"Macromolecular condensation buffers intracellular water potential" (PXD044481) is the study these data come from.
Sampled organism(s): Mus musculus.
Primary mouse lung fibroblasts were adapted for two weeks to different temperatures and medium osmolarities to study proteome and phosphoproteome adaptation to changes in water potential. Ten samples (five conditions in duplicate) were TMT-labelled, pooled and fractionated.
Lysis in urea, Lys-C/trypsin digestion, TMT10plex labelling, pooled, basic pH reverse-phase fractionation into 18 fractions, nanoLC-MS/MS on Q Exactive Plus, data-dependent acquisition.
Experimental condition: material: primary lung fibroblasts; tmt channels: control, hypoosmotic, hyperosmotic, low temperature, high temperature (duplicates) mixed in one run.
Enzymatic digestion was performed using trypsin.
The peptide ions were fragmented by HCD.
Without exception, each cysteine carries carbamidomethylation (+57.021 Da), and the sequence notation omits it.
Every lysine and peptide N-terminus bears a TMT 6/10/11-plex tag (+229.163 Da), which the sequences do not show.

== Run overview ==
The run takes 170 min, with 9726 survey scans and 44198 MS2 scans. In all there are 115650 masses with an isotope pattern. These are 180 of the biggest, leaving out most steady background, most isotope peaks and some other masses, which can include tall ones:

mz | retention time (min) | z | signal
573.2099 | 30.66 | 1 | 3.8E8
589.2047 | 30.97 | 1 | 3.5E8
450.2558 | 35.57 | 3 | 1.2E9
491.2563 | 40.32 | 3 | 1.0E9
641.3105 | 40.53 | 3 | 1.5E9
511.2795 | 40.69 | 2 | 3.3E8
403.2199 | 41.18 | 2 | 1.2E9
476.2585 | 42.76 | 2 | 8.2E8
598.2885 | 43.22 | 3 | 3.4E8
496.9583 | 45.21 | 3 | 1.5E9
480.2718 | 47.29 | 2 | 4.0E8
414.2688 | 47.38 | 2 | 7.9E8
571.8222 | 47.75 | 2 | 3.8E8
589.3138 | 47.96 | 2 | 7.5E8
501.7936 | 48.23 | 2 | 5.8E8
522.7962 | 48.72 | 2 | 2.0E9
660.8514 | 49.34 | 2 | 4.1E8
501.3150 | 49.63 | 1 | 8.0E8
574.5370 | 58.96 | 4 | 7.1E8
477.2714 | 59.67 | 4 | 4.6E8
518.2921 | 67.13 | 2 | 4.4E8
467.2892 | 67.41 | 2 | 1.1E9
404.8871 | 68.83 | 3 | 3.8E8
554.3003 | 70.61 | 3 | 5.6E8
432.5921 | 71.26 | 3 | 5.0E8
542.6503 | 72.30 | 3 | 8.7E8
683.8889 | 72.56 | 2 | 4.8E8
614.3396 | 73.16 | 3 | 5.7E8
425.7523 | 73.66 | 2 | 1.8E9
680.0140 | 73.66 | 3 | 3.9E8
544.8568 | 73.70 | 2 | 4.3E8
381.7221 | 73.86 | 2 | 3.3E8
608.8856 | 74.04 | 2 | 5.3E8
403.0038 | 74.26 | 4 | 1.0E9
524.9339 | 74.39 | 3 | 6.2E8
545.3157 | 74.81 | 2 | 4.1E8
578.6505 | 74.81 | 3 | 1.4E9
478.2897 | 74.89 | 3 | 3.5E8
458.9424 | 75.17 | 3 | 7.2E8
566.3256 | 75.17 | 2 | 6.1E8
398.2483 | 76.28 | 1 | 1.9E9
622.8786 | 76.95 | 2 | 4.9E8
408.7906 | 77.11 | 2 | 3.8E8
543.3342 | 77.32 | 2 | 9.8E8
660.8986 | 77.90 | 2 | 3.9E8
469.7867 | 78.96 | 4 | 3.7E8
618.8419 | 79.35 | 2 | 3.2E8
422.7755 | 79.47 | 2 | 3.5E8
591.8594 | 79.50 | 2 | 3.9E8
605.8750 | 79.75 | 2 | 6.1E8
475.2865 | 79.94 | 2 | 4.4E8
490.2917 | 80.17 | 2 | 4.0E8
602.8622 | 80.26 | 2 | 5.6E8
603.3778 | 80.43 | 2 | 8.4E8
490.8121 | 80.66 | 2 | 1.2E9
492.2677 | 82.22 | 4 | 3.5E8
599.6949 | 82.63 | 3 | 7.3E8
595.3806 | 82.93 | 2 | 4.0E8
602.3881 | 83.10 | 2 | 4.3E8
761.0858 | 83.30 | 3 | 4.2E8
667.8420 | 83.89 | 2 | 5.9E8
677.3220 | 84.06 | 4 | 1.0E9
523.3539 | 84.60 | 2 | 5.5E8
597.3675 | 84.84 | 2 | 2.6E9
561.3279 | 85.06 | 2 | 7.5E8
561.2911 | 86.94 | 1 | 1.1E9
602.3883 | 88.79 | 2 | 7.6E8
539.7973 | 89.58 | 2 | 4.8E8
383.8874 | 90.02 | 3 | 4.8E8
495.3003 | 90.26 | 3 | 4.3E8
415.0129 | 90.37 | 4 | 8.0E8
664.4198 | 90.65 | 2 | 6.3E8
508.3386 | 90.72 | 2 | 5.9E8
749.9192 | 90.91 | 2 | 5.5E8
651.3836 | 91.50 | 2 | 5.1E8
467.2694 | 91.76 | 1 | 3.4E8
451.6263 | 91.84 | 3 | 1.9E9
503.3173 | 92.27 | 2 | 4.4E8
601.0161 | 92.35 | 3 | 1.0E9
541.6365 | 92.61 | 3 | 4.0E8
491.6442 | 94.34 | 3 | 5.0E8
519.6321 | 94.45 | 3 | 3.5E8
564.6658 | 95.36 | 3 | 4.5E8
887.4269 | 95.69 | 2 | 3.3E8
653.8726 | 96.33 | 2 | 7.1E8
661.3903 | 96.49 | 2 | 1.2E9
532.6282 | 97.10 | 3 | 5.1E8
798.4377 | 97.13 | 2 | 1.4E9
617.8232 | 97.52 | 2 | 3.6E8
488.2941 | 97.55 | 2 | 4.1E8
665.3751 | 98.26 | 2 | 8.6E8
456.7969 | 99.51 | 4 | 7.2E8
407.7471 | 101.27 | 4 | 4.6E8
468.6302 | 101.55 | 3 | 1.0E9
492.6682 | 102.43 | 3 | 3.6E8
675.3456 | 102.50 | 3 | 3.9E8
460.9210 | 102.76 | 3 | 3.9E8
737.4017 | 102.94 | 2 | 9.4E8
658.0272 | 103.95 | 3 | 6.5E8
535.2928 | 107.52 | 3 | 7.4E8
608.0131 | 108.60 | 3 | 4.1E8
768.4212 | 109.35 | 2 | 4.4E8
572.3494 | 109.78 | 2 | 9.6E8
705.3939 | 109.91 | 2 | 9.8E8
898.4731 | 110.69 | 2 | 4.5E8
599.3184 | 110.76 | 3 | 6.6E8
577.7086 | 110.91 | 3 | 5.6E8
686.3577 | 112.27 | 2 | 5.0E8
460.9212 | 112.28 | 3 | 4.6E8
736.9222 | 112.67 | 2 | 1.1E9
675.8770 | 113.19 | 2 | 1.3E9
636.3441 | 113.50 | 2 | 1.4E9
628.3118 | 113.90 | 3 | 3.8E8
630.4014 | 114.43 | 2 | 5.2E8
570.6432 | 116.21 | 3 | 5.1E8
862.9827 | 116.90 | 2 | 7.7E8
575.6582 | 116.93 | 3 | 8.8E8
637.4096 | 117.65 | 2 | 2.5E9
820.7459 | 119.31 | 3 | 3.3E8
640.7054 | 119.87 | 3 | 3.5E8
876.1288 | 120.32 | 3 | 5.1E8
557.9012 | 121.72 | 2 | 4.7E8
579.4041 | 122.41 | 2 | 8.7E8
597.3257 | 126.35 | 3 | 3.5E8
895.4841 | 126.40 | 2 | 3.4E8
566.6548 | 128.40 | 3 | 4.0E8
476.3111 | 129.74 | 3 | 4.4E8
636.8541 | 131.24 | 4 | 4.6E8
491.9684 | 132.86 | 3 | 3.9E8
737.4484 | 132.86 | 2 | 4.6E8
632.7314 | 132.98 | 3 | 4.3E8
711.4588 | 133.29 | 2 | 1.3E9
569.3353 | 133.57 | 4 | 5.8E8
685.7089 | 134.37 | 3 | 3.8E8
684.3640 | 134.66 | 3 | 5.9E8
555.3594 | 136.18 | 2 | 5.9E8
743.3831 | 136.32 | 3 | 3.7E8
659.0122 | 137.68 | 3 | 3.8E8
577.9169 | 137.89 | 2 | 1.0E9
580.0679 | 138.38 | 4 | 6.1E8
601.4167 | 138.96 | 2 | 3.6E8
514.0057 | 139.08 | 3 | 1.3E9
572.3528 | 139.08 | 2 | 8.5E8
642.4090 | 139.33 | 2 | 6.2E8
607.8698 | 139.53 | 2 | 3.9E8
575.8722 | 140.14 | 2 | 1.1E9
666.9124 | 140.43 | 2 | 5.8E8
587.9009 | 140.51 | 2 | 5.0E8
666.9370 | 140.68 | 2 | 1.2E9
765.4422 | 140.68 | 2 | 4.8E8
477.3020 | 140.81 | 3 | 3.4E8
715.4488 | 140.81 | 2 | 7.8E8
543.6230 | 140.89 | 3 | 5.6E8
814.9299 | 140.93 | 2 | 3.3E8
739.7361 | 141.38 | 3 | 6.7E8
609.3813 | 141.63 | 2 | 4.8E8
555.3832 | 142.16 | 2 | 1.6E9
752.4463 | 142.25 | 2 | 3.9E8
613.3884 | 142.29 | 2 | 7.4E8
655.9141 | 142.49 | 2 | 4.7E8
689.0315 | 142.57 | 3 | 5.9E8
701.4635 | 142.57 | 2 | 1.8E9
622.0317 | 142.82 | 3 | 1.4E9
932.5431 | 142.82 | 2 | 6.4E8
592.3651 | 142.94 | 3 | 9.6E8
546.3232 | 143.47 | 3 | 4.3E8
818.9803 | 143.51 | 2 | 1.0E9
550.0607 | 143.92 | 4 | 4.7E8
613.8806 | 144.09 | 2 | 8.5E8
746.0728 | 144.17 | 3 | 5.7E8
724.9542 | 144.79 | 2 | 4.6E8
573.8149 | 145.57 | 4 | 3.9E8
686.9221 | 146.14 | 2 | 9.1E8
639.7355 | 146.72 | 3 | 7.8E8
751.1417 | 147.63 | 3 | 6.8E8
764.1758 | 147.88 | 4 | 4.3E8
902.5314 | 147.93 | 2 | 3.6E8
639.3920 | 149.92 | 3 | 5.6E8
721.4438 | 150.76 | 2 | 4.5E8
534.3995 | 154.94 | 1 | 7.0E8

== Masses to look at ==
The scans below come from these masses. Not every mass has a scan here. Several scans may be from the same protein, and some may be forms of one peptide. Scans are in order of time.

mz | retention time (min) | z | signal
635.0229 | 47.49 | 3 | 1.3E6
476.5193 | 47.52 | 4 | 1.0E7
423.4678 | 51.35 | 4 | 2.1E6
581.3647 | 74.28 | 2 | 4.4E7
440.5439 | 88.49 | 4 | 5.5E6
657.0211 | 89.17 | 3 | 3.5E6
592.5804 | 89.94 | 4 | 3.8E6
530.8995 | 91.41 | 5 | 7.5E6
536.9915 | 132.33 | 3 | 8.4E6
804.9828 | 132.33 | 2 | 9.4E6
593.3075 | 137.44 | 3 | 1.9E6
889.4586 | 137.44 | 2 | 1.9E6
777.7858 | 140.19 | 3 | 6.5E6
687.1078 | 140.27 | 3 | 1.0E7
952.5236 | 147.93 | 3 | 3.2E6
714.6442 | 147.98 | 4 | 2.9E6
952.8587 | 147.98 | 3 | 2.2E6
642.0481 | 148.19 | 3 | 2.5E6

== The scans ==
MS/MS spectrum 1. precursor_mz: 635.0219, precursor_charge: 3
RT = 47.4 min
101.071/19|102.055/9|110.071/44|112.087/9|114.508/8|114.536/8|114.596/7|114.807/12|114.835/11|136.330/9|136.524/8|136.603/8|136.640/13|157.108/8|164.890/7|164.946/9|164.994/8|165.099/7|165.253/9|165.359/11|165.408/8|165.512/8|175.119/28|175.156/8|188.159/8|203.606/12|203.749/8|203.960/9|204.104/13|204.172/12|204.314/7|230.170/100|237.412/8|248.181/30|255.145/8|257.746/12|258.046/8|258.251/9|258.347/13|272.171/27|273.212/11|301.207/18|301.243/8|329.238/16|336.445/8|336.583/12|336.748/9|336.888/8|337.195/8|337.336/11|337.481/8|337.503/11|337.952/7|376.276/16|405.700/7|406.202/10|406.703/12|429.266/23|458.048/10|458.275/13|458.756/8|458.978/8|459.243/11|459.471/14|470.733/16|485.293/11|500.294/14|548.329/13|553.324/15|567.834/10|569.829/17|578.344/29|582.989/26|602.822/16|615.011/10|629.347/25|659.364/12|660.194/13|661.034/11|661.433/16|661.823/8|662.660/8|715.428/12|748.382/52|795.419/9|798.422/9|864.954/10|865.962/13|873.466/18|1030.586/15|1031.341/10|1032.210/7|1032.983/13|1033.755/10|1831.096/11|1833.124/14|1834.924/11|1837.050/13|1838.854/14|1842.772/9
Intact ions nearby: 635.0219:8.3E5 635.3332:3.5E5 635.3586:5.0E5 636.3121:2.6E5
Fragment annotation: {"intact tag": 230.170, "b5": 748.382, "y8++": 578.344, "y1": 175.119, "y2": 272.171, "precursor-NH3+++": 629.347, "b2": 429.266, "Q immonium": 101.071, "b1": 301.207, "y8-NH3++": 569.829, "b6++": 553.324, "y4": 485.293, "a1": 273.212, "R-NH3 immonium": 112.087, "E immonium": 102.055, "y7": 798.422, "y2-NH3": 255.145, "y1-H2O": 157.108}
Best candidate: AQFGDKPSEGRPR - 0.99
From: DNA-directed RNA polymerases I, II, and III subunit RPABC1 (Polr2e, Q80UW8)

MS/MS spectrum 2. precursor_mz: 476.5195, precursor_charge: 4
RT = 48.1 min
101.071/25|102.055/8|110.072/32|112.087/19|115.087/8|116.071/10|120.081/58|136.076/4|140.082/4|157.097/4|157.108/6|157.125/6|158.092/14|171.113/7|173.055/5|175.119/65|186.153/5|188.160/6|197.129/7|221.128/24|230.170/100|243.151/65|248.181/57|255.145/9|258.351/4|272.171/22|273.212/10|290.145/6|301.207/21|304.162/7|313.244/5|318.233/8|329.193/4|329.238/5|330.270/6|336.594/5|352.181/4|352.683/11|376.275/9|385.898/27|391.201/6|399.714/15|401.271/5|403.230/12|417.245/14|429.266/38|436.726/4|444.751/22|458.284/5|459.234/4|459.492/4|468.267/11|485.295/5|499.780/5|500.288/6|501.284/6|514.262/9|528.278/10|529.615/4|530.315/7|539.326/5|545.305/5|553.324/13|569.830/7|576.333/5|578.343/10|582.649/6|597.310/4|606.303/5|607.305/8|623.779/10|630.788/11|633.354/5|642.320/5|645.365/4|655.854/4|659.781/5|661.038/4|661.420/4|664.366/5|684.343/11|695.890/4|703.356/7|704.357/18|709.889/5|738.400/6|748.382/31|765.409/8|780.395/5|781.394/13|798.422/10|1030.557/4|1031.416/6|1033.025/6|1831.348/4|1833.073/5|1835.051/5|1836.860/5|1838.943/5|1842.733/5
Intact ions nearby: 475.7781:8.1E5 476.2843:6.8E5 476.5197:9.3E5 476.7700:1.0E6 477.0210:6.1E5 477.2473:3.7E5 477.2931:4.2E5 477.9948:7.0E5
The same neutral mass as scan 1, at another charge. Recurring here: that scan's b2, b5, b6++, y1, y2, y4, y7 and y8++.
Fragment annotation: {"intact tag": 230.170, "y4++": 243.151, "y1": 175.119, "F immonium": 120.081, "b2": 429.266, "b5": 748.382, "y8+++": 385.898, "Q immonium": 101.071, "y2": 272.171, "b1": 301.207, "R-NH3 immonium": 112.087, "y7++": 399.714, "y1-NH3": 158.092, "b6++": 553.324, "y7-NH3": 781.394, "y6-NH3": 684.343, "y4-NH3": 468.267, "a1": 273.212, "y7": 798.422, "y8++": 578.343, "y2-NH3": 255.145, "E immonium": 102.055, "int GDK": 530.315, "y8-NH3++": 569.830, "y1-H2O": 157.108, "y7-NH3++": 391.201, "b10++": 738.400, "b9++": 709.889, "y4": 485.295, "b3": 576.333, "int GD": 173.055, "b4": 633.354, "y10++": 664.366, "a2": 401.271, "b8++": 645.365, "y10-NH3++": 655.854, "y5-NH3": 597.310}
Best candidate: AQFGDKPSEGRPR - 0.99
From: DNA-directed RNA polymerases I, II, and III subunit RPABC1 (Polr2e, Q80UW8)

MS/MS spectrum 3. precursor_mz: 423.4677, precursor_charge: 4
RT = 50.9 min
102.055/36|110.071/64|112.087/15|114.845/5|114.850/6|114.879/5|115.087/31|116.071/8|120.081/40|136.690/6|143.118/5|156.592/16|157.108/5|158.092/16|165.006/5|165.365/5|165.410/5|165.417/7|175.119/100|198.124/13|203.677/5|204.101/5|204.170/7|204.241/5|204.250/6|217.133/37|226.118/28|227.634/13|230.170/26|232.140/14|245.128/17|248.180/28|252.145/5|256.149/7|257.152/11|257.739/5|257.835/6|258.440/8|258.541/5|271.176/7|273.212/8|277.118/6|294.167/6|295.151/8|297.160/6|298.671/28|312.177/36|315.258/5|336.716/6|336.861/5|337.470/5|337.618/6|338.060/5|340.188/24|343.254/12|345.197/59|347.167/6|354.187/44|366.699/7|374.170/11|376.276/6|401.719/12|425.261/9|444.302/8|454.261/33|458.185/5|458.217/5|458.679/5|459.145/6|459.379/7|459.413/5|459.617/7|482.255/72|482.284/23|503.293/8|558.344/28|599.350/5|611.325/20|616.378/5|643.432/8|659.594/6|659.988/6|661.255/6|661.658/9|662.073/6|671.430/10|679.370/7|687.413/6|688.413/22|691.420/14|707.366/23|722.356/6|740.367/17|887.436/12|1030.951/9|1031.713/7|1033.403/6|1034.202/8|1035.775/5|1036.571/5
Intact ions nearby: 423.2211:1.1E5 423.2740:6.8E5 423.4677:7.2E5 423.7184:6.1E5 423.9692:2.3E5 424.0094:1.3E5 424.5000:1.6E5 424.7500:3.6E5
Fragment annotation: {"y1": 175.119, "b2": 482.255, "H immonium": 110.071, "b1": 345.197, "b4++": 354.187, "F immonium": 120.081, "int PF-CO": 217.133, "E immonium": 102.055, "y2": 312.177, "a2": 454.261, "int PQ": 226.118, "intact tag": 230.170, "b4": 707.366, "y4": 482.284, "y5": 611.325, "int PF": 245.128, "y6": 740.367, "y1-NH3": 158.092, "y2++": 156.592, "R-NH3 immonium": 112.087, "int PQ-CO": 198.124, "y7": 887.436, "int PFE": 374.170, "y3": 425.261, "y2-NH3": 295.151, "a4": 679.370, "int FE": 277.118, "y6-H2O": 722.356, "y5-H2O++": 297.160, "y2-H2O": 294.167, "y1-H2O": 157.108}
Best candidate: DHPQPFEEGLHR - 0.99
From: Peroxisomal targeting signal 1 receptor (Pex5, O09012)

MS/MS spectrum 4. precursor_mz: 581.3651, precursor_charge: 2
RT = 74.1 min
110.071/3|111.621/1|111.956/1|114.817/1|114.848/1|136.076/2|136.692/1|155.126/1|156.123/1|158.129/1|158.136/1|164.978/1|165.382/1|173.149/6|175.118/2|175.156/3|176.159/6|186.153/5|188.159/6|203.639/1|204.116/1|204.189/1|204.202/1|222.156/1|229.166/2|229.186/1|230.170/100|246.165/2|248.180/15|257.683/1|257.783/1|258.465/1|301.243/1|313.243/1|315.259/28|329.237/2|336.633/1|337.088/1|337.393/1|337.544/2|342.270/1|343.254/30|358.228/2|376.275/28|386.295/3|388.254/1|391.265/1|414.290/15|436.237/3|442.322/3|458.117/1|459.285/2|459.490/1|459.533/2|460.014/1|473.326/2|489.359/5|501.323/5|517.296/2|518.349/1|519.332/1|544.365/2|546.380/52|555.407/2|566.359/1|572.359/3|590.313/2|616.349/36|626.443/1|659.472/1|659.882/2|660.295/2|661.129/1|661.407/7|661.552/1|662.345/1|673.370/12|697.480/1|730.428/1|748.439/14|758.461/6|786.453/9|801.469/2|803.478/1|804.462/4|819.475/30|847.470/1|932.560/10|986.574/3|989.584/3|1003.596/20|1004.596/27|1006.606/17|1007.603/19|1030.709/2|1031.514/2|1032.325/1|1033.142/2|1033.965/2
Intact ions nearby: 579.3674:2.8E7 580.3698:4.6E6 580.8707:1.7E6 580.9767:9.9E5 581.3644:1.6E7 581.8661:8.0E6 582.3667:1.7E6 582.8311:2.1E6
Fragment annotation: {"intact tag": 230.170, "y3": 546.380, "b4": 616.349, "b1": 343.254, "y6": 819.475, "y1": 376.275, "a1": 315.259, "b2": 414.290, "y5": 748.439, "b5": 673.370, "b6": 786.453, "y4": 661.407, "a6": 758.461, "b3": 501.323, "y2": 489.359, "a2": 386.295, "precursor-H2O++": 572.359, "a3": 473.326, "y6-H2O": 801.469, "y5-H2O": 730.428}
Best candidate: IASDGLK - 0.99
From: Small ribosomal subunit protein eS1 (Rps3a, P97351)

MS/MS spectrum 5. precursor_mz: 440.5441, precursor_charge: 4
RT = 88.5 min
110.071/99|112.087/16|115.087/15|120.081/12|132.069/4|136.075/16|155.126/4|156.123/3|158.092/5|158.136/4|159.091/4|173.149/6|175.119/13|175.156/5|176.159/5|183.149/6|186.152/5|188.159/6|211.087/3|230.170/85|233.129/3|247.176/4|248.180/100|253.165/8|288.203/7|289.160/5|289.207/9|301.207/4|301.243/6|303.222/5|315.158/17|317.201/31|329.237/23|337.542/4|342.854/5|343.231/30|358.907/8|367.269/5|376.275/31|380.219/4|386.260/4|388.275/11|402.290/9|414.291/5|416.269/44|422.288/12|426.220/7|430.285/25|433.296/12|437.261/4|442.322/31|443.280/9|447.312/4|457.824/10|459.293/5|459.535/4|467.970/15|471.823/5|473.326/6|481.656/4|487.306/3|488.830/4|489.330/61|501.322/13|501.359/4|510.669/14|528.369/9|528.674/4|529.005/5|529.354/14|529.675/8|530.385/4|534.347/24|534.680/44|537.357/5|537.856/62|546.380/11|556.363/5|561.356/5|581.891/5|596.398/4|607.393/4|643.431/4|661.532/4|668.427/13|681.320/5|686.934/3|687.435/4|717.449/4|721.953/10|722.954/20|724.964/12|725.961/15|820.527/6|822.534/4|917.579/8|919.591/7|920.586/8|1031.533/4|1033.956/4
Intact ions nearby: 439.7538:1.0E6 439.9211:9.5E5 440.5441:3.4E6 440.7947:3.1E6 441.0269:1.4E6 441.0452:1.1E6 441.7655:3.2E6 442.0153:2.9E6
Fragment annotation: {"intact tag": 230.170, "y5++": 537.856, "y4++": 489.330, "b2": 416.269, "b1": 317.201, "y1": 376.275, "b4++": 343.231, "R-NH3 immonium": 112.087, "b3": 529.354, "b4-NH3": 668.427, "F immonium": 120.081, "a2": 388.275, "a1": 289.207, "y5+++": 358.907, "y2++": 367.269, "y6-NH3++": 607.393, "y8+++": 481.656, "a3": 501.359}
Best candidate: SVIRPPFKK - 0.99
From: Dynactin subunit 5 (Dctn5, Q9QZB9)

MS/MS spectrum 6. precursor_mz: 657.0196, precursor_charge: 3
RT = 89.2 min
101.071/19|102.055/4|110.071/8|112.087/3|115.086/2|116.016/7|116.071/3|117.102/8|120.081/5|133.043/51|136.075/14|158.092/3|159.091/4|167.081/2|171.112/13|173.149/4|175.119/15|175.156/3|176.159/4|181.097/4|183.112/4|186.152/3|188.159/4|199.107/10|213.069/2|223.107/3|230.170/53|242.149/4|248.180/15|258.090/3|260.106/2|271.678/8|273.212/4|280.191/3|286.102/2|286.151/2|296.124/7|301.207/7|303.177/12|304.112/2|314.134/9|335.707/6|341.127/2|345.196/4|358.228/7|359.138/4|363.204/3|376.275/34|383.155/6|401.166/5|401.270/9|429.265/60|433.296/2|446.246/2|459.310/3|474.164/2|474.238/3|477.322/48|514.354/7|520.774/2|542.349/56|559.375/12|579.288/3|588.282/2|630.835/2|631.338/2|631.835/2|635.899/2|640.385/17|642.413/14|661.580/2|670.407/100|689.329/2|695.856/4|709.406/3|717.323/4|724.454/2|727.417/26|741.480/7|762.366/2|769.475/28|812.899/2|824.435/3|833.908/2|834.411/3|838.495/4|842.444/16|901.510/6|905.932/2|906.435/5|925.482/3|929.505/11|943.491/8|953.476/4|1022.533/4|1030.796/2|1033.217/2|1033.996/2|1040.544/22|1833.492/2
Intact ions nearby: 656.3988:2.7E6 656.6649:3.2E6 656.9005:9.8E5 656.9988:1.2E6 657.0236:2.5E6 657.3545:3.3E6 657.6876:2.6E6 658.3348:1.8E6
Fragment annotation: {"b5": 670.407, "b3": 429.265, "b4": 542.349, "intact tag": 230.170, "C(cam) immonium": 133.043, "y2": 477.322, "y1": 376.275, "b6": 769.475, "y4": 727.417, "y7": 1040.544, "Q immonium": 101.071, "y3": 640.385, "y5": 842.444, "Y immonium": 136.075, "a5": 642.413, "int PT-CO": 171.112, "b7": 929.505, "int PT": 199.107, "int PTD": 314.134, "a3": 401.270, "y6": 943.491, "a4": 514.354, "int PTD-H2O": 296.124, "a6": 741.480, "b2": 358.228, "b1": 301.207, "a7": 901.510, "int PTDS": 401.166, "int PT-H2O": 181.097, "a1": 273.212, "y7-H2O": 1022.533, "int LQ": 242.149, "int CPT": 359.138, "y2-H2O": 459.310, "y4-H2O": 709.406, "y5-H2O": 824.435, "int CP": 258.090, "y6-H2O": 925.482, "int TDS-H2O": 286.102, "y7++": 520.774, "int VC": 260.106, "int CPT-H2O": 341.127, "int CPTD": 474.164, "int TDS": 304.112}
Best candidate: AGALQVCPTDSYTK - 0.99
From: Talin-2 (Tln2, Q71LX4)

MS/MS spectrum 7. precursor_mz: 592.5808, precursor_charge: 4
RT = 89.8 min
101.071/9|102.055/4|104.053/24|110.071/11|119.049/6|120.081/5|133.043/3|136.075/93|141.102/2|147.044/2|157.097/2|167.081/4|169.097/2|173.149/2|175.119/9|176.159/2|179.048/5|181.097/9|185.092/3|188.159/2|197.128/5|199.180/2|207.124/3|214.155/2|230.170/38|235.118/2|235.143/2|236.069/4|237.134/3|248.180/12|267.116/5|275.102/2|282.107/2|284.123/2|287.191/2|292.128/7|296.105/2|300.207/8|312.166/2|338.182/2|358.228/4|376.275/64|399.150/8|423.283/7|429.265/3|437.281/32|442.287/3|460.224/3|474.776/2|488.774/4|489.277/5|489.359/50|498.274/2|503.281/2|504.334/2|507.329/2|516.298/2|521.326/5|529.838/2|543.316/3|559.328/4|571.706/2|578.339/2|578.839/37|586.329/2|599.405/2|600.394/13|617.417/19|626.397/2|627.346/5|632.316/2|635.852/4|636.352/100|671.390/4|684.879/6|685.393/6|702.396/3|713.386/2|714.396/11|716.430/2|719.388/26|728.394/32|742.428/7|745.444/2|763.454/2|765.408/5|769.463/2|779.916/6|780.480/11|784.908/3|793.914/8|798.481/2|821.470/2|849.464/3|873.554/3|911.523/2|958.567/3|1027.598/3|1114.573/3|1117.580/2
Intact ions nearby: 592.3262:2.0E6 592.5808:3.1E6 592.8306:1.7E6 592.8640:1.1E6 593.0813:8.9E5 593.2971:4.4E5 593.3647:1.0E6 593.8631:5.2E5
Fragment annotation: {"b9++": 636.352, "Y immonium": 136.075, "y1": 376.275, "y2": 489.359, "intact tag": 230.170, "b8++": 578.839, "b11++": 728.394, "b5++": 437.281, "b11-H2O++": 719.388, "M immonium": 104.053, "y3": 617.417, "y3-NH3": 600.394, "y4": 780.480, "Q immonium": 101.071, "b12++": 793.914, "int PADD": 399.150, "int YQ": 292.128, "b10++": 684.879, "b9-H2O++": 627.346, "b7++": 521.326, "int PS-H2O": 167.081, "b2": 358.228, "b3": 429.265, "int PS": 185.092, "b12-H2O++": 784.908, "b5": 873.554, "b1": 287.191, "int PS-CO": 157.097, "int PAD": 284.123, "b4": 516.298, "y3-H2O": 599.405, "int PA": 169.097, "y5": 911.523, "y4-NH3": 763.454, "int PA-CO": 141.102}
Best candidate: GAASKPADDPSMYQLK with an M+1 precursor - 0.99
From: Talin-2 (Tln2, Q71LX4)

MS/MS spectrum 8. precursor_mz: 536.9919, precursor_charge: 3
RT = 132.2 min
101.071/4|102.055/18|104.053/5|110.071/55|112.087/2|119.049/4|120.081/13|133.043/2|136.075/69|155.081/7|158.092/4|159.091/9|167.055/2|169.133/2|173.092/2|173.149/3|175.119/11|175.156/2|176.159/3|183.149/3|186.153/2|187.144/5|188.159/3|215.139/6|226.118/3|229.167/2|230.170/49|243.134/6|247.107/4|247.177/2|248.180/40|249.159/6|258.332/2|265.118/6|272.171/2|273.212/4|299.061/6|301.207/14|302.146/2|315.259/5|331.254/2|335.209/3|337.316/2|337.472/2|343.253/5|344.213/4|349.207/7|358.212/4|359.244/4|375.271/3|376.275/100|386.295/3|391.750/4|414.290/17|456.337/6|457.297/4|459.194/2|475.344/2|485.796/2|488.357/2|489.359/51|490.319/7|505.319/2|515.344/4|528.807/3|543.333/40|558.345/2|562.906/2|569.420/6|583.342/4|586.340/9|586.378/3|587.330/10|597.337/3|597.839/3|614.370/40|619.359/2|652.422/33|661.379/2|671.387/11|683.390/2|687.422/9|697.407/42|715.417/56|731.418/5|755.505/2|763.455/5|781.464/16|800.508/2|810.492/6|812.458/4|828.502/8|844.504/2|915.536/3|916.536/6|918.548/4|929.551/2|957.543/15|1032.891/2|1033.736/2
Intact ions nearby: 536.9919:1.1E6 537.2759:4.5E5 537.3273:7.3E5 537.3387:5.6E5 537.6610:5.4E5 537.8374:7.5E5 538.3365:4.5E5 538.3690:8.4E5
Fragment annotation: {"y1": 376.275, "Y immonium": 136.075, "b5": 715.417, "y2": 489.359, "intact tag": 230.170, "b5-H2O": 697.407, "b4": 614.370, "b3": 543.333, "y3": 652.422, "E immonium": 102.055, "b2": 414.290, "y4": 781.464, "b7": 957.543, "b1": 301.207, "a5": 687.422, "b6": 828.502, "int AT-H2O": 155.081, "int LE": 243.134, "int TI": 215.139, "b6-H2O": 810.492, "y4-H2O": 763.455, "int TI-CO": 187.144, "a1": 273.212, "a4": 586.378, "a2": 386.295, "a6": 800.508, "int AT": 173.092, "a7": 929.551}
Best candidate: ALEATIEYIK - 0.99
From: Talin-2 (Tln2, Q71LX4)

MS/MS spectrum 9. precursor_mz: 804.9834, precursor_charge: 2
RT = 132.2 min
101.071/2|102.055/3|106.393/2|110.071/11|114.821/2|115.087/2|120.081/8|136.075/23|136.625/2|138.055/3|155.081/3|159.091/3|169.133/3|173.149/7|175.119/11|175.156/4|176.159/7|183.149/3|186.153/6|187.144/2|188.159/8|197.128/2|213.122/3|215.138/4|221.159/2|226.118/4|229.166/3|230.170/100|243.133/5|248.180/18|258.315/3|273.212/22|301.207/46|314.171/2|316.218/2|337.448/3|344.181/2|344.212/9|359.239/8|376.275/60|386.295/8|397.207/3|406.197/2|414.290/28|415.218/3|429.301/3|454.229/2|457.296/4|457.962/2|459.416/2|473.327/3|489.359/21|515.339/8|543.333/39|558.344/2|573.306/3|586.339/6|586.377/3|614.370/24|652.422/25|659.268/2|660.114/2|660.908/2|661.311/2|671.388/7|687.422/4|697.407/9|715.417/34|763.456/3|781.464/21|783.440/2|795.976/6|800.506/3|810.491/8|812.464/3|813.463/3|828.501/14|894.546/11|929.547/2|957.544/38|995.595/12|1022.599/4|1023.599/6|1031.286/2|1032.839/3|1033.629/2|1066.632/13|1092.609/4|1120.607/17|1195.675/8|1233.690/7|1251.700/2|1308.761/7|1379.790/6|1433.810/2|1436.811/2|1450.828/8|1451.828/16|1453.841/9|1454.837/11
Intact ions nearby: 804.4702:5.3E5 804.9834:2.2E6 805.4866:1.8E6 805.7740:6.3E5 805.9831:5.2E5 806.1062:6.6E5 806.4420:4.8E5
Same neutral mass as scan 8, in a different charge state and at about the same time. Recurring here: scan 8's b4, b5, b6, b7, y1, y2, y3 and y4.
Fragment annotation: {"intact tag": 230.170, "y1": 376.275, "b1": 301.207, "b3": 543.333, "b7": 957.544, "b5": 715.417, "b2": 414.290, "y3": 652.422, "b4": 614.370, "Y immonium": 136.075, "a1": 273.212, "y2": 489.359, "y4": 781.464, "b8": 1120.607, "b6": 828.501, "y7": 1066.632, "y6": 995.595, "y5": 894.546, "b5-H2O": 697.407, "b6-H2O": 810.491, "a3": 515.339, "y8": 1195.675, "a2": 386.295, "y9": 1308.761, "b9": 1233.690, "precursor-H2O++": 795.976, "int LE": 243.133, "a8": 1092.609, "a5": 687.422, "int TI": 215.138, "a6": 800.506, "a4": 586.377, "y4-H2O": 763.456, "int LEAT": 415.218, "E immonium": 102.055, "int TI-CO": 187.144, "int LEA": 314.171, "int TI-H2O": 197.128, "a7": 929.547, "int IEY": 406.197, "int TIE": 344.181}
Best candidate: ALEATIEYIK - 0.99
From: Talin-2 (Tln2, Q71LX4)

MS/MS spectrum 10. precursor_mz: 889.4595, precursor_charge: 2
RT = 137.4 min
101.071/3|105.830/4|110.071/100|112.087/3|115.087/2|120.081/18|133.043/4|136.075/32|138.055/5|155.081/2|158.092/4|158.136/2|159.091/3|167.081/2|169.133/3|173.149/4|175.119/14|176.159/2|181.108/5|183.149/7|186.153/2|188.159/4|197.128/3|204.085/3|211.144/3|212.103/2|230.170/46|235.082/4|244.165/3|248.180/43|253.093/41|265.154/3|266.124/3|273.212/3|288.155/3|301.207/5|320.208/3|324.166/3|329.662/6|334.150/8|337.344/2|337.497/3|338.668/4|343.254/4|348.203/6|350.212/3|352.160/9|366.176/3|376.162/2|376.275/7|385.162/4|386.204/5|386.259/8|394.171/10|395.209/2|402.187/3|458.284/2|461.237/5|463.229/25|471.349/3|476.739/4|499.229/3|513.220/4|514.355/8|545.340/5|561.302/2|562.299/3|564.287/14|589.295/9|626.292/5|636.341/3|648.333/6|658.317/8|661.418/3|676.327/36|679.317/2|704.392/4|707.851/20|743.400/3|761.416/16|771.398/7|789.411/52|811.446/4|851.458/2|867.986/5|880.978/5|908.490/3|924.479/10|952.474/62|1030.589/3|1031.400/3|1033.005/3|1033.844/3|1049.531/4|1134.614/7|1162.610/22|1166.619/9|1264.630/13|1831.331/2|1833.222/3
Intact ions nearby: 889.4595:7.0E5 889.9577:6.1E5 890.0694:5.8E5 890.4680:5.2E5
Fragment annotation: {"H immonium": 110.071, "b6": 952.474, "b5": 789.411, "intact tag": 230.170, "int HD": 253.093, "b4": 676.327, "Y immonium": 136.075, "int PLHD": 463.229, "b8": 1162.610, "b10++": 707.851, "F immonium": 120.081, "a5": 761.416, "a6": 924.479, "int HDV": 352.160, "b3": 589.295, "b4-H2O": 658.317, "int PL-CO": 183.149, "a8": 1134.614, "b5-H2O": 771.398, "a4": 648.333, "int PLH": 348.203, "b2": 461.237, "b1": 301.207, "b7": 1049.531, "C(cam) immonium": 133.043, "int LHD": 366.176, "a1": 273.212, "int PL": 211.144, "y2": 265.154, "int PLHDV": 562.299, "Q immonium": 101.071, "int HDVF": 499.229, "a3": 561.302}
Best candidate: ACQSIYPLHDVFV - 0.99
From: Small ribosomal subunit protein eS1 (Rps3a, P97351)

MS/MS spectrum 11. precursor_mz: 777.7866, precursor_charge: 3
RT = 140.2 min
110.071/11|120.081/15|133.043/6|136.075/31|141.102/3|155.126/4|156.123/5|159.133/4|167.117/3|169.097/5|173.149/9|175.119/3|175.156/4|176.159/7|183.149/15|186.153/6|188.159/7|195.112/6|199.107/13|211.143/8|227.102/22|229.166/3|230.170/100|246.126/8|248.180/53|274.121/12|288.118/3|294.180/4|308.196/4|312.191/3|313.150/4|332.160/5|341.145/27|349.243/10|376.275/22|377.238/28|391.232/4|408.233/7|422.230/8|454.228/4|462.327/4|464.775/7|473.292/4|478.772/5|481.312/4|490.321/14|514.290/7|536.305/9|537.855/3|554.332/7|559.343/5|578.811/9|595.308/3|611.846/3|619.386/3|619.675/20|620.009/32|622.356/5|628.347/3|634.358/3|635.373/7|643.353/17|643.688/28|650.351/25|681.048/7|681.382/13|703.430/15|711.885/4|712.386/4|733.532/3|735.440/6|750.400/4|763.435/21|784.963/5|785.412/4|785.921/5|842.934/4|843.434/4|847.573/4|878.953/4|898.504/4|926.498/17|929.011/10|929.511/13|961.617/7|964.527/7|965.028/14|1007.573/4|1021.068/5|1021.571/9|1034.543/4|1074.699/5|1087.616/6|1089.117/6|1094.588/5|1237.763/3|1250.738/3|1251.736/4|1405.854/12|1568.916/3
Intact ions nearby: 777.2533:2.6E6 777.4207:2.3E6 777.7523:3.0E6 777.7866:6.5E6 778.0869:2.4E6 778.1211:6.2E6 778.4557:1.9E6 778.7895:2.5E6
Fragment annotation: {"intact tag": 230.170, "Y immonium": 136.075, "b1": 377.238, "b3": 650.351, "y1": 376.275, "b4": 763.435, "b5": 926.498, "y8++": 703.430, "F immonium": 120.081, "b2": 490.321, "y8": 1405.854, "a1": 349.243, "y4": 961.617, "C(cam) immonium": 133.043, "a4": 735.440, "y5": 1074.699, "int YPA": 332.160, "a3": 622.356, "y9++": 784.963, "b7": 1094.588, "y3": 847.573, "a2": 462.327, "y4++": 481.312, "a5": 898.504, "y6++": 619.386, "y6": 1237.763, "y2": 733.532, "y5++": 537.855, "y9": 1568.916}
Best candidate: FICIYPAYLNNKK - 0.99
From: Signal recognition particle 19 kDa protein (Srp19, Q9D104)

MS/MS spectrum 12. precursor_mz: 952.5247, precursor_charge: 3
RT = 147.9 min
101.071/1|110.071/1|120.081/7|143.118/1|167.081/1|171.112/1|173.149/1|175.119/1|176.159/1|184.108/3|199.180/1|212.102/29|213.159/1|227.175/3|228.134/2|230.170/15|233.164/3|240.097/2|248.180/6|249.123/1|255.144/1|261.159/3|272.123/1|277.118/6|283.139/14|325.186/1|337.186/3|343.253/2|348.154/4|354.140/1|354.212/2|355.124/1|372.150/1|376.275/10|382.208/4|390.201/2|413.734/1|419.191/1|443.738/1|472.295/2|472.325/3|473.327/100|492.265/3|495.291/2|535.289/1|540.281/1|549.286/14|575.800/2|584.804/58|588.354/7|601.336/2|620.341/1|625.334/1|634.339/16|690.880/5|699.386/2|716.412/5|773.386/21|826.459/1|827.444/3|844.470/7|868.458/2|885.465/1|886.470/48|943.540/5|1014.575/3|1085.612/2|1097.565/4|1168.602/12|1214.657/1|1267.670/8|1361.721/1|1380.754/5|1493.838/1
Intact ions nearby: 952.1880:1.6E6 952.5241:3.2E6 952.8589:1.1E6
Fragment annotation: {"y2": 473.327, "b6": 886.470, "int PN": 212.102, "b5": 773.386, "intact tag": 230.170, "int PNA": 283.139, "b9": 1168.602, "y1": 376.275, "b10": 1267.670, "F immonium": 120.081, "y3": 588.354, "y5": 844.470, "int FE": 277.118, "y4": 716.412, "y6": 943.540, "b11": 1380.754, "int FEA": 348.154, "b8": 1097.565, "int PNAV": 382.208, "y5-NH3": 827.444, "int LF-CO": 233.164, "y7": 1014.575, "int LF": 261.159, "int LL": 227.175, "int PN-CO": 184.108, "b6-H2O": 868.458, "y8": 1085.612, "int VQ": 228.134, "b1": 343.253, "int LFE": 390.201, "b3": 601.336, "y4-NH3": 699.386, "int PNAVL": 495.291, "b2": 472.295, "int LL-CO": 199.180, "b12": 1493.838, "int FEAA": 419.191, "y5-H2O": 826.459, "int AV-CO": 143.118, "int VL": 213.159, "int QQD": 372.150, "int AV": 171.112, "y5-H2O++": 413.734, "y9": 1214.657, "Q immonium": 101.071, "int EAA": 272.123, "y10": 1361.721, "int LPN": 325.186, "int FE-CO": 249.123}
Best candidate: LEEGDLPNAVLLFEAAVQQDPK with an M+1 precursor - 0.99
From: Peroxisomal targeting signal 1 receptor (Pex5, O09012)

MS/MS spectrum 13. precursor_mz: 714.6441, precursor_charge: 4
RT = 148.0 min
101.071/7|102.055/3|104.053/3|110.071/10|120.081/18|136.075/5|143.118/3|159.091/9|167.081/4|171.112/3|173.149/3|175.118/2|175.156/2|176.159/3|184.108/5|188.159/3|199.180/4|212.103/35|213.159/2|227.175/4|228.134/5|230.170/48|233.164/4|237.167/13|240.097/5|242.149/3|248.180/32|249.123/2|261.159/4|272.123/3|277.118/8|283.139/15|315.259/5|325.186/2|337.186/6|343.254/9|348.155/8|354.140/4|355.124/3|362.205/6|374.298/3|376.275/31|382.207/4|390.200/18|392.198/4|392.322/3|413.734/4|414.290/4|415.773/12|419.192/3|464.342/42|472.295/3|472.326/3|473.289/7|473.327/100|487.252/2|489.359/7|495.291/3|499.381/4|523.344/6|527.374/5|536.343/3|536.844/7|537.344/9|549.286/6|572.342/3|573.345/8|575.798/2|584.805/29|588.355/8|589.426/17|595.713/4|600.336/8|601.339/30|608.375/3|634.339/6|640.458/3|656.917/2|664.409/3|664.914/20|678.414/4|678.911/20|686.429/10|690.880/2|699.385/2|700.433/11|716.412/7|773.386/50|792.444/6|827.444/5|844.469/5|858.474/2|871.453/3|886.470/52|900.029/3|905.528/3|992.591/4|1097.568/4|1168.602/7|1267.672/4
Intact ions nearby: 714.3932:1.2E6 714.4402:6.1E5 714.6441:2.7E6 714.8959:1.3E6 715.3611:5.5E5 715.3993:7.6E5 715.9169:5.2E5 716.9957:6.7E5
Fragment annotation: {"y2": 473.327, "b6": 886.470, "b5": 773.386, "intact tag": 230.170, "y1": 376.275, "b3": 601.339, "int LFE": 390.200, "F immonium": 120.081, "int PNA": 283.139, "y2++": 237.167, "b1": 343.254, "y3": 588.355, "a3": 573.345, "int FEA": 348.155, "b9": 1168.602, "y4": 716.412, "Q immonium": 101.071, "y5": 844.469, "a1": 315.259, "y5-NH3": 827.444, "int PNAV": 382.207, "b10": 1267.672, "b8": 1097.568, "y5-H2O++": 413.734, "b2": 472.295, "E immonium": 102.055, "int EAA": 272.123, "int PNAVL": 495.291, "int FEAA": 419.192, "int AAV": 242.149, "int PNAVLL": 608.375, "y4-NH3": 699.385, "int LPN": 325.186, "a6": 858.474}
Best candidate: LEEGDLPNAVLLFEAAVQQDPK with an M+1 precursor - 0.99
From: Peroxisomal targeting signal 1 receptor (Pex5, O09012)

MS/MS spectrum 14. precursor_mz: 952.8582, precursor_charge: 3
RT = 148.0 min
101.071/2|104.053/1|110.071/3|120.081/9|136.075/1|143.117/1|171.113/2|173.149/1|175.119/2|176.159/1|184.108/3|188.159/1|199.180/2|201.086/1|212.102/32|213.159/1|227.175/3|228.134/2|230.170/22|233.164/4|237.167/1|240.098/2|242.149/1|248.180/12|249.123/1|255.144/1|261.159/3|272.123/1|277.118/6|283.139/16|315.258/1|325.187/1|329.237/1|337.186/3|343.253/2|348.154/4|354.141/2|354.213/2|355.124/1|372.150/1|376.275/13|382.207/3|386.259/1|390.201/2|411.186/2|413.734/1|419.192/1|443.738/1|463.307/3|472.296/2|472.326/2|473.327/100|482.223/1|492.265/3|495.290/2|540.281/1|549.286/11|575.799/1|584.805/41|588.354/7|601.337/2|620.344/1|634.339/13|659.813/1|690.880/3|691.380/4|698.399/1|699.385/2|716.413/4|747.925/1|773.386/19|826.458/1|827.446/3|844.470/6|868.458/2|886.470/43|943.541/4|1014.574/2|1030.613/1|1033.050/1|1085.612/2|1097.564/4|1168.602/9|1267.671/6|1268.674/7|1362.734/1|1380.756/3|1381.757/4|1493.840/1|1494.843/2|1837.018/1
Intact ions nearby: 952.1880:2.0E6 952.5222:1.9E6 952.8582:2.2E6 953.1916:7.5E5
Fragment annotation: {"y2": 473.327, "b6": 886.470, "int PN": 212.102, "intact tag": 230.170, "b5": 773.386, "int PNA": 283.139, "y1": 376.275, "b9": 1168.602, "F immonium": 120.081, "y3": 588.354, "b10 iso1": 1268.674, "b10": 1267.671, "y5": 844.470, "int FE": 277.118, "int FEA": 348.154, "y4": 716.413, "int LF-CO": 233.164, "y6": 943.541, "b11 iso1": 1381.757, "b8": 1097.564, "int PNAV": 382.207, "int LF": 261.159, "b11": 1380.756, "int LL": 227.175, "int PN-CO": 184.108, "y5-NH3": 827.446, "int LFE": 390.201, "y7": 1014.574, "b1": 343.253, "int VQ": 228.134, "int PNAVL": 495.290, "b3": 601.337, "b2": 472.296, "int LL-CO": 199.180, "y4-NH3": 699.385, "b6-H2O": 868.458, "y8": 1085.612, "b12 iso1": 1494.843, "int AV": 171.113, "Q immonium": 101.071, "int AV-CO": 143.117, "int LPN": 325.187, "y5-H2O": 826.458, "int VL": 213.159, "b11-H2O": 1362.734, "int QQD": 372.150, "int FE-CO": 249.123, "int EAA": 272.123, "a1": 315.258, "int EA": 201.086, "int AAV": 242.149, "y4-H2O": 698.399, "y2++": 237.167, "y5-H2O++": 413.734, "int FEAA": 419.192, "b12": 1493.840}
Best candidate: LEEGDLPNAVLLFEAAVQQDPK with an M+2 precursor - 0.99
From: Peroxisomal targeting signal 1 receptor (Pex5, O09012)

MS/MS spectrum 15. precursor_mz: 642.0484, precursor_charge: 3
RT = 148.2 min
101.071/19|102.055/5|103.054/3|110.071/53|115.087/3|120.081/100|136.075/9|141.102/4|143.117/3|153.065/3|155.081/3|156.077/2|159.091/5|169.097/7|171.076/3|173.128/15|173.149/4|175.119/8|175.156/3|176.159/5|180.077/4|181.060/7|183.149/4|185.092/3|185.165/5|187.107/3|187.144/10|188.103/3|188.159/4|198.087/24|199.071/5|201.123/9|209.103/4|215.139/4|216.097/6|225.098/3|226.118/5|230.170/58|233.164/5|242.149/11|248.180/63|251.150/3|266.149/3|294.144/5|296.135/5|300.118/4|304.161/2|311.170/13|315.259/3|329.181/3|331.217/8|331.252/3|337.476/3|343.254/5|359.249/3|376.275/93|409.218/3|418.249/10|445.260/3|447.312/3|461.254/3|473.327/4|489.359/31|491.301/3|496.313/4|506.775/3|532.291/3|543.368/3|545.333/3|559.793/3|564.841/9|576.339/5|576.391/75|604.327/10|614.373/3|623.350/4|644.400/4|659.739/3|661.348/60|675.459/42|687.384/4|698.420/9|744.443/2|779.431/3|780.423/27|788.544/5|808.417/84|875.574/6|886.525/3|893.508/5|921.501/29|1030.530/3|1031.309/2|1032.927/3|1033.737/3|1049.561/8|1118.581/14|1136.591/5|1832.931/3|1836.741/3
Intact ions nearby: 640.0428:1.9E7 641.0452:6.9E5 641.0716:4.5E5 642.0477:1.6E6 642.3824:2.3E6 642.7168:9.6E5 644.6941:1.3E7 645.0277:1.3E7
Fragment annotation: {"F immonium": 120.081, "y1": 376.275, "b5": 808.417, "y3": 576.391, "b4": 661.348, "intact tag": 230.170, "y4": 675.459, "y2": 489.359, "b6": 921.501, "a5": 780.423, "int QS-H2O": 198.087, "Q immonium": 101.071, "int SL-CO": 173.128, "b8-H2O": 1118.581, "int LQS-H2O": 311.170, "int LQ": 242.149, "b3": 604.327, "b2": 418.249, "int SL": 201.123, "b1": 331.217, "b7": 1049.561, "int VS-H2O": 169.097, "int QS": 216.097, "y6": 875.574, "y5": 788.544, "b8": 1136.591, "a6": 893.508, "W immonium": 159.091, "int LQS": 329.181, "int VS": 187.107, "y1-NH3": 359.249, "int QS-CO": 188.103}
Best candidate: TSWGFLQSLVSIK - 0.99
From: Zinc finger protein 281 (Znf281, Q99LI5)

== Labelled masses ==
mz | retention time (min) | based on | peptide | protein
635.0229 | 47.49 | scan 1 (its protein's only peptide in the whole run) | AQFGDKPSEGRPR | Polr2e (rests on one peptide)
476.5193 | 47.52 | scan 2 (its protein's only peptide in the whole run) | AQFGDKPSEGRPR | Polr2e (rests on one peptide)
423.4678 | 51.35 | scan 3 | DHPQPFEEGLHR | Pex5
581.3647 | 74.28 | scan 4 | IASDGLK | Rps3a
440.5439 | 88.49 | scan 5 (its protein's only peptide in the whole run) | SVIRPPFKK | Dctn5 (rests on one peptide)
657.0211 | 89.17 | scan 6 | AGALQVCPTDSYTK | Tln2
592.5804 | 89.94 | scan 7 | GAASKPADDPSMYQLK with an M+1 precursor | Tln2
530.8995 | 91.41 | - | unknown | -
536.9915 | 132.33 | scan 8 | ALEATIEYIK | Tln2
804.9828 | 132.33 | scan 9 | ALEATIEYIK | Tln2
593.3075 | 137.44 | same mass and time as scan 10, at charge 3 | ACQSIYPLHDVFV | Rps3a
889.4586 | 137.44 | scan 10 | ACQSIYPLHDVFV | Rps3a
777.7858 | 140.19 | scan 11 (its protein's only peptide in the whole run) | FICIYPAYLNNKK | Srp19 (rests on one peptide)
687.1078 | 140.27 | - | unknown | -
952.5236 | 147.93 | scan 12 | LEEGDLPNAVLLFEAAVQQDPK with an M+1 precursor | Pex5
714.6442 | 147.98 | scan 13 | LEEGDLPNAVLLFEAAVQQDPK with an M+1 precursor | Pex5
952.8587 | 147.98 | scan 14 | LEEGDLPNAVLLFEAAVQQDPK with an M+2 precursor | Pex5
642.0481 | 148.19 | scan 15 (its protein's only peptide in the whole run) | TSWGFLQSLVSIK | Znf281 (rests on one peptide)

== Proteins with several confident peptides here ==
- Scans 3, 12, 13 and 14: 2 peptides of Peroxisomal targeting signal 1 receptor (Pex5, O09012). These scans cover residues 336-369 of its 639 residues.
- Scans 4 and 10: 2 peptides of Small ribosomal subunit protein eS1 (Rps3a, P97351). These scans cover residues 57-63 and 200-212 of its 264 residues.
- Scans 6, 7, 8 and 9: 3 peptides of Talin-2 (Tln2, Q71LX4). These scans cover residues 1846-1859, 2012-2027 and 2057-2066 of its 2375 residues.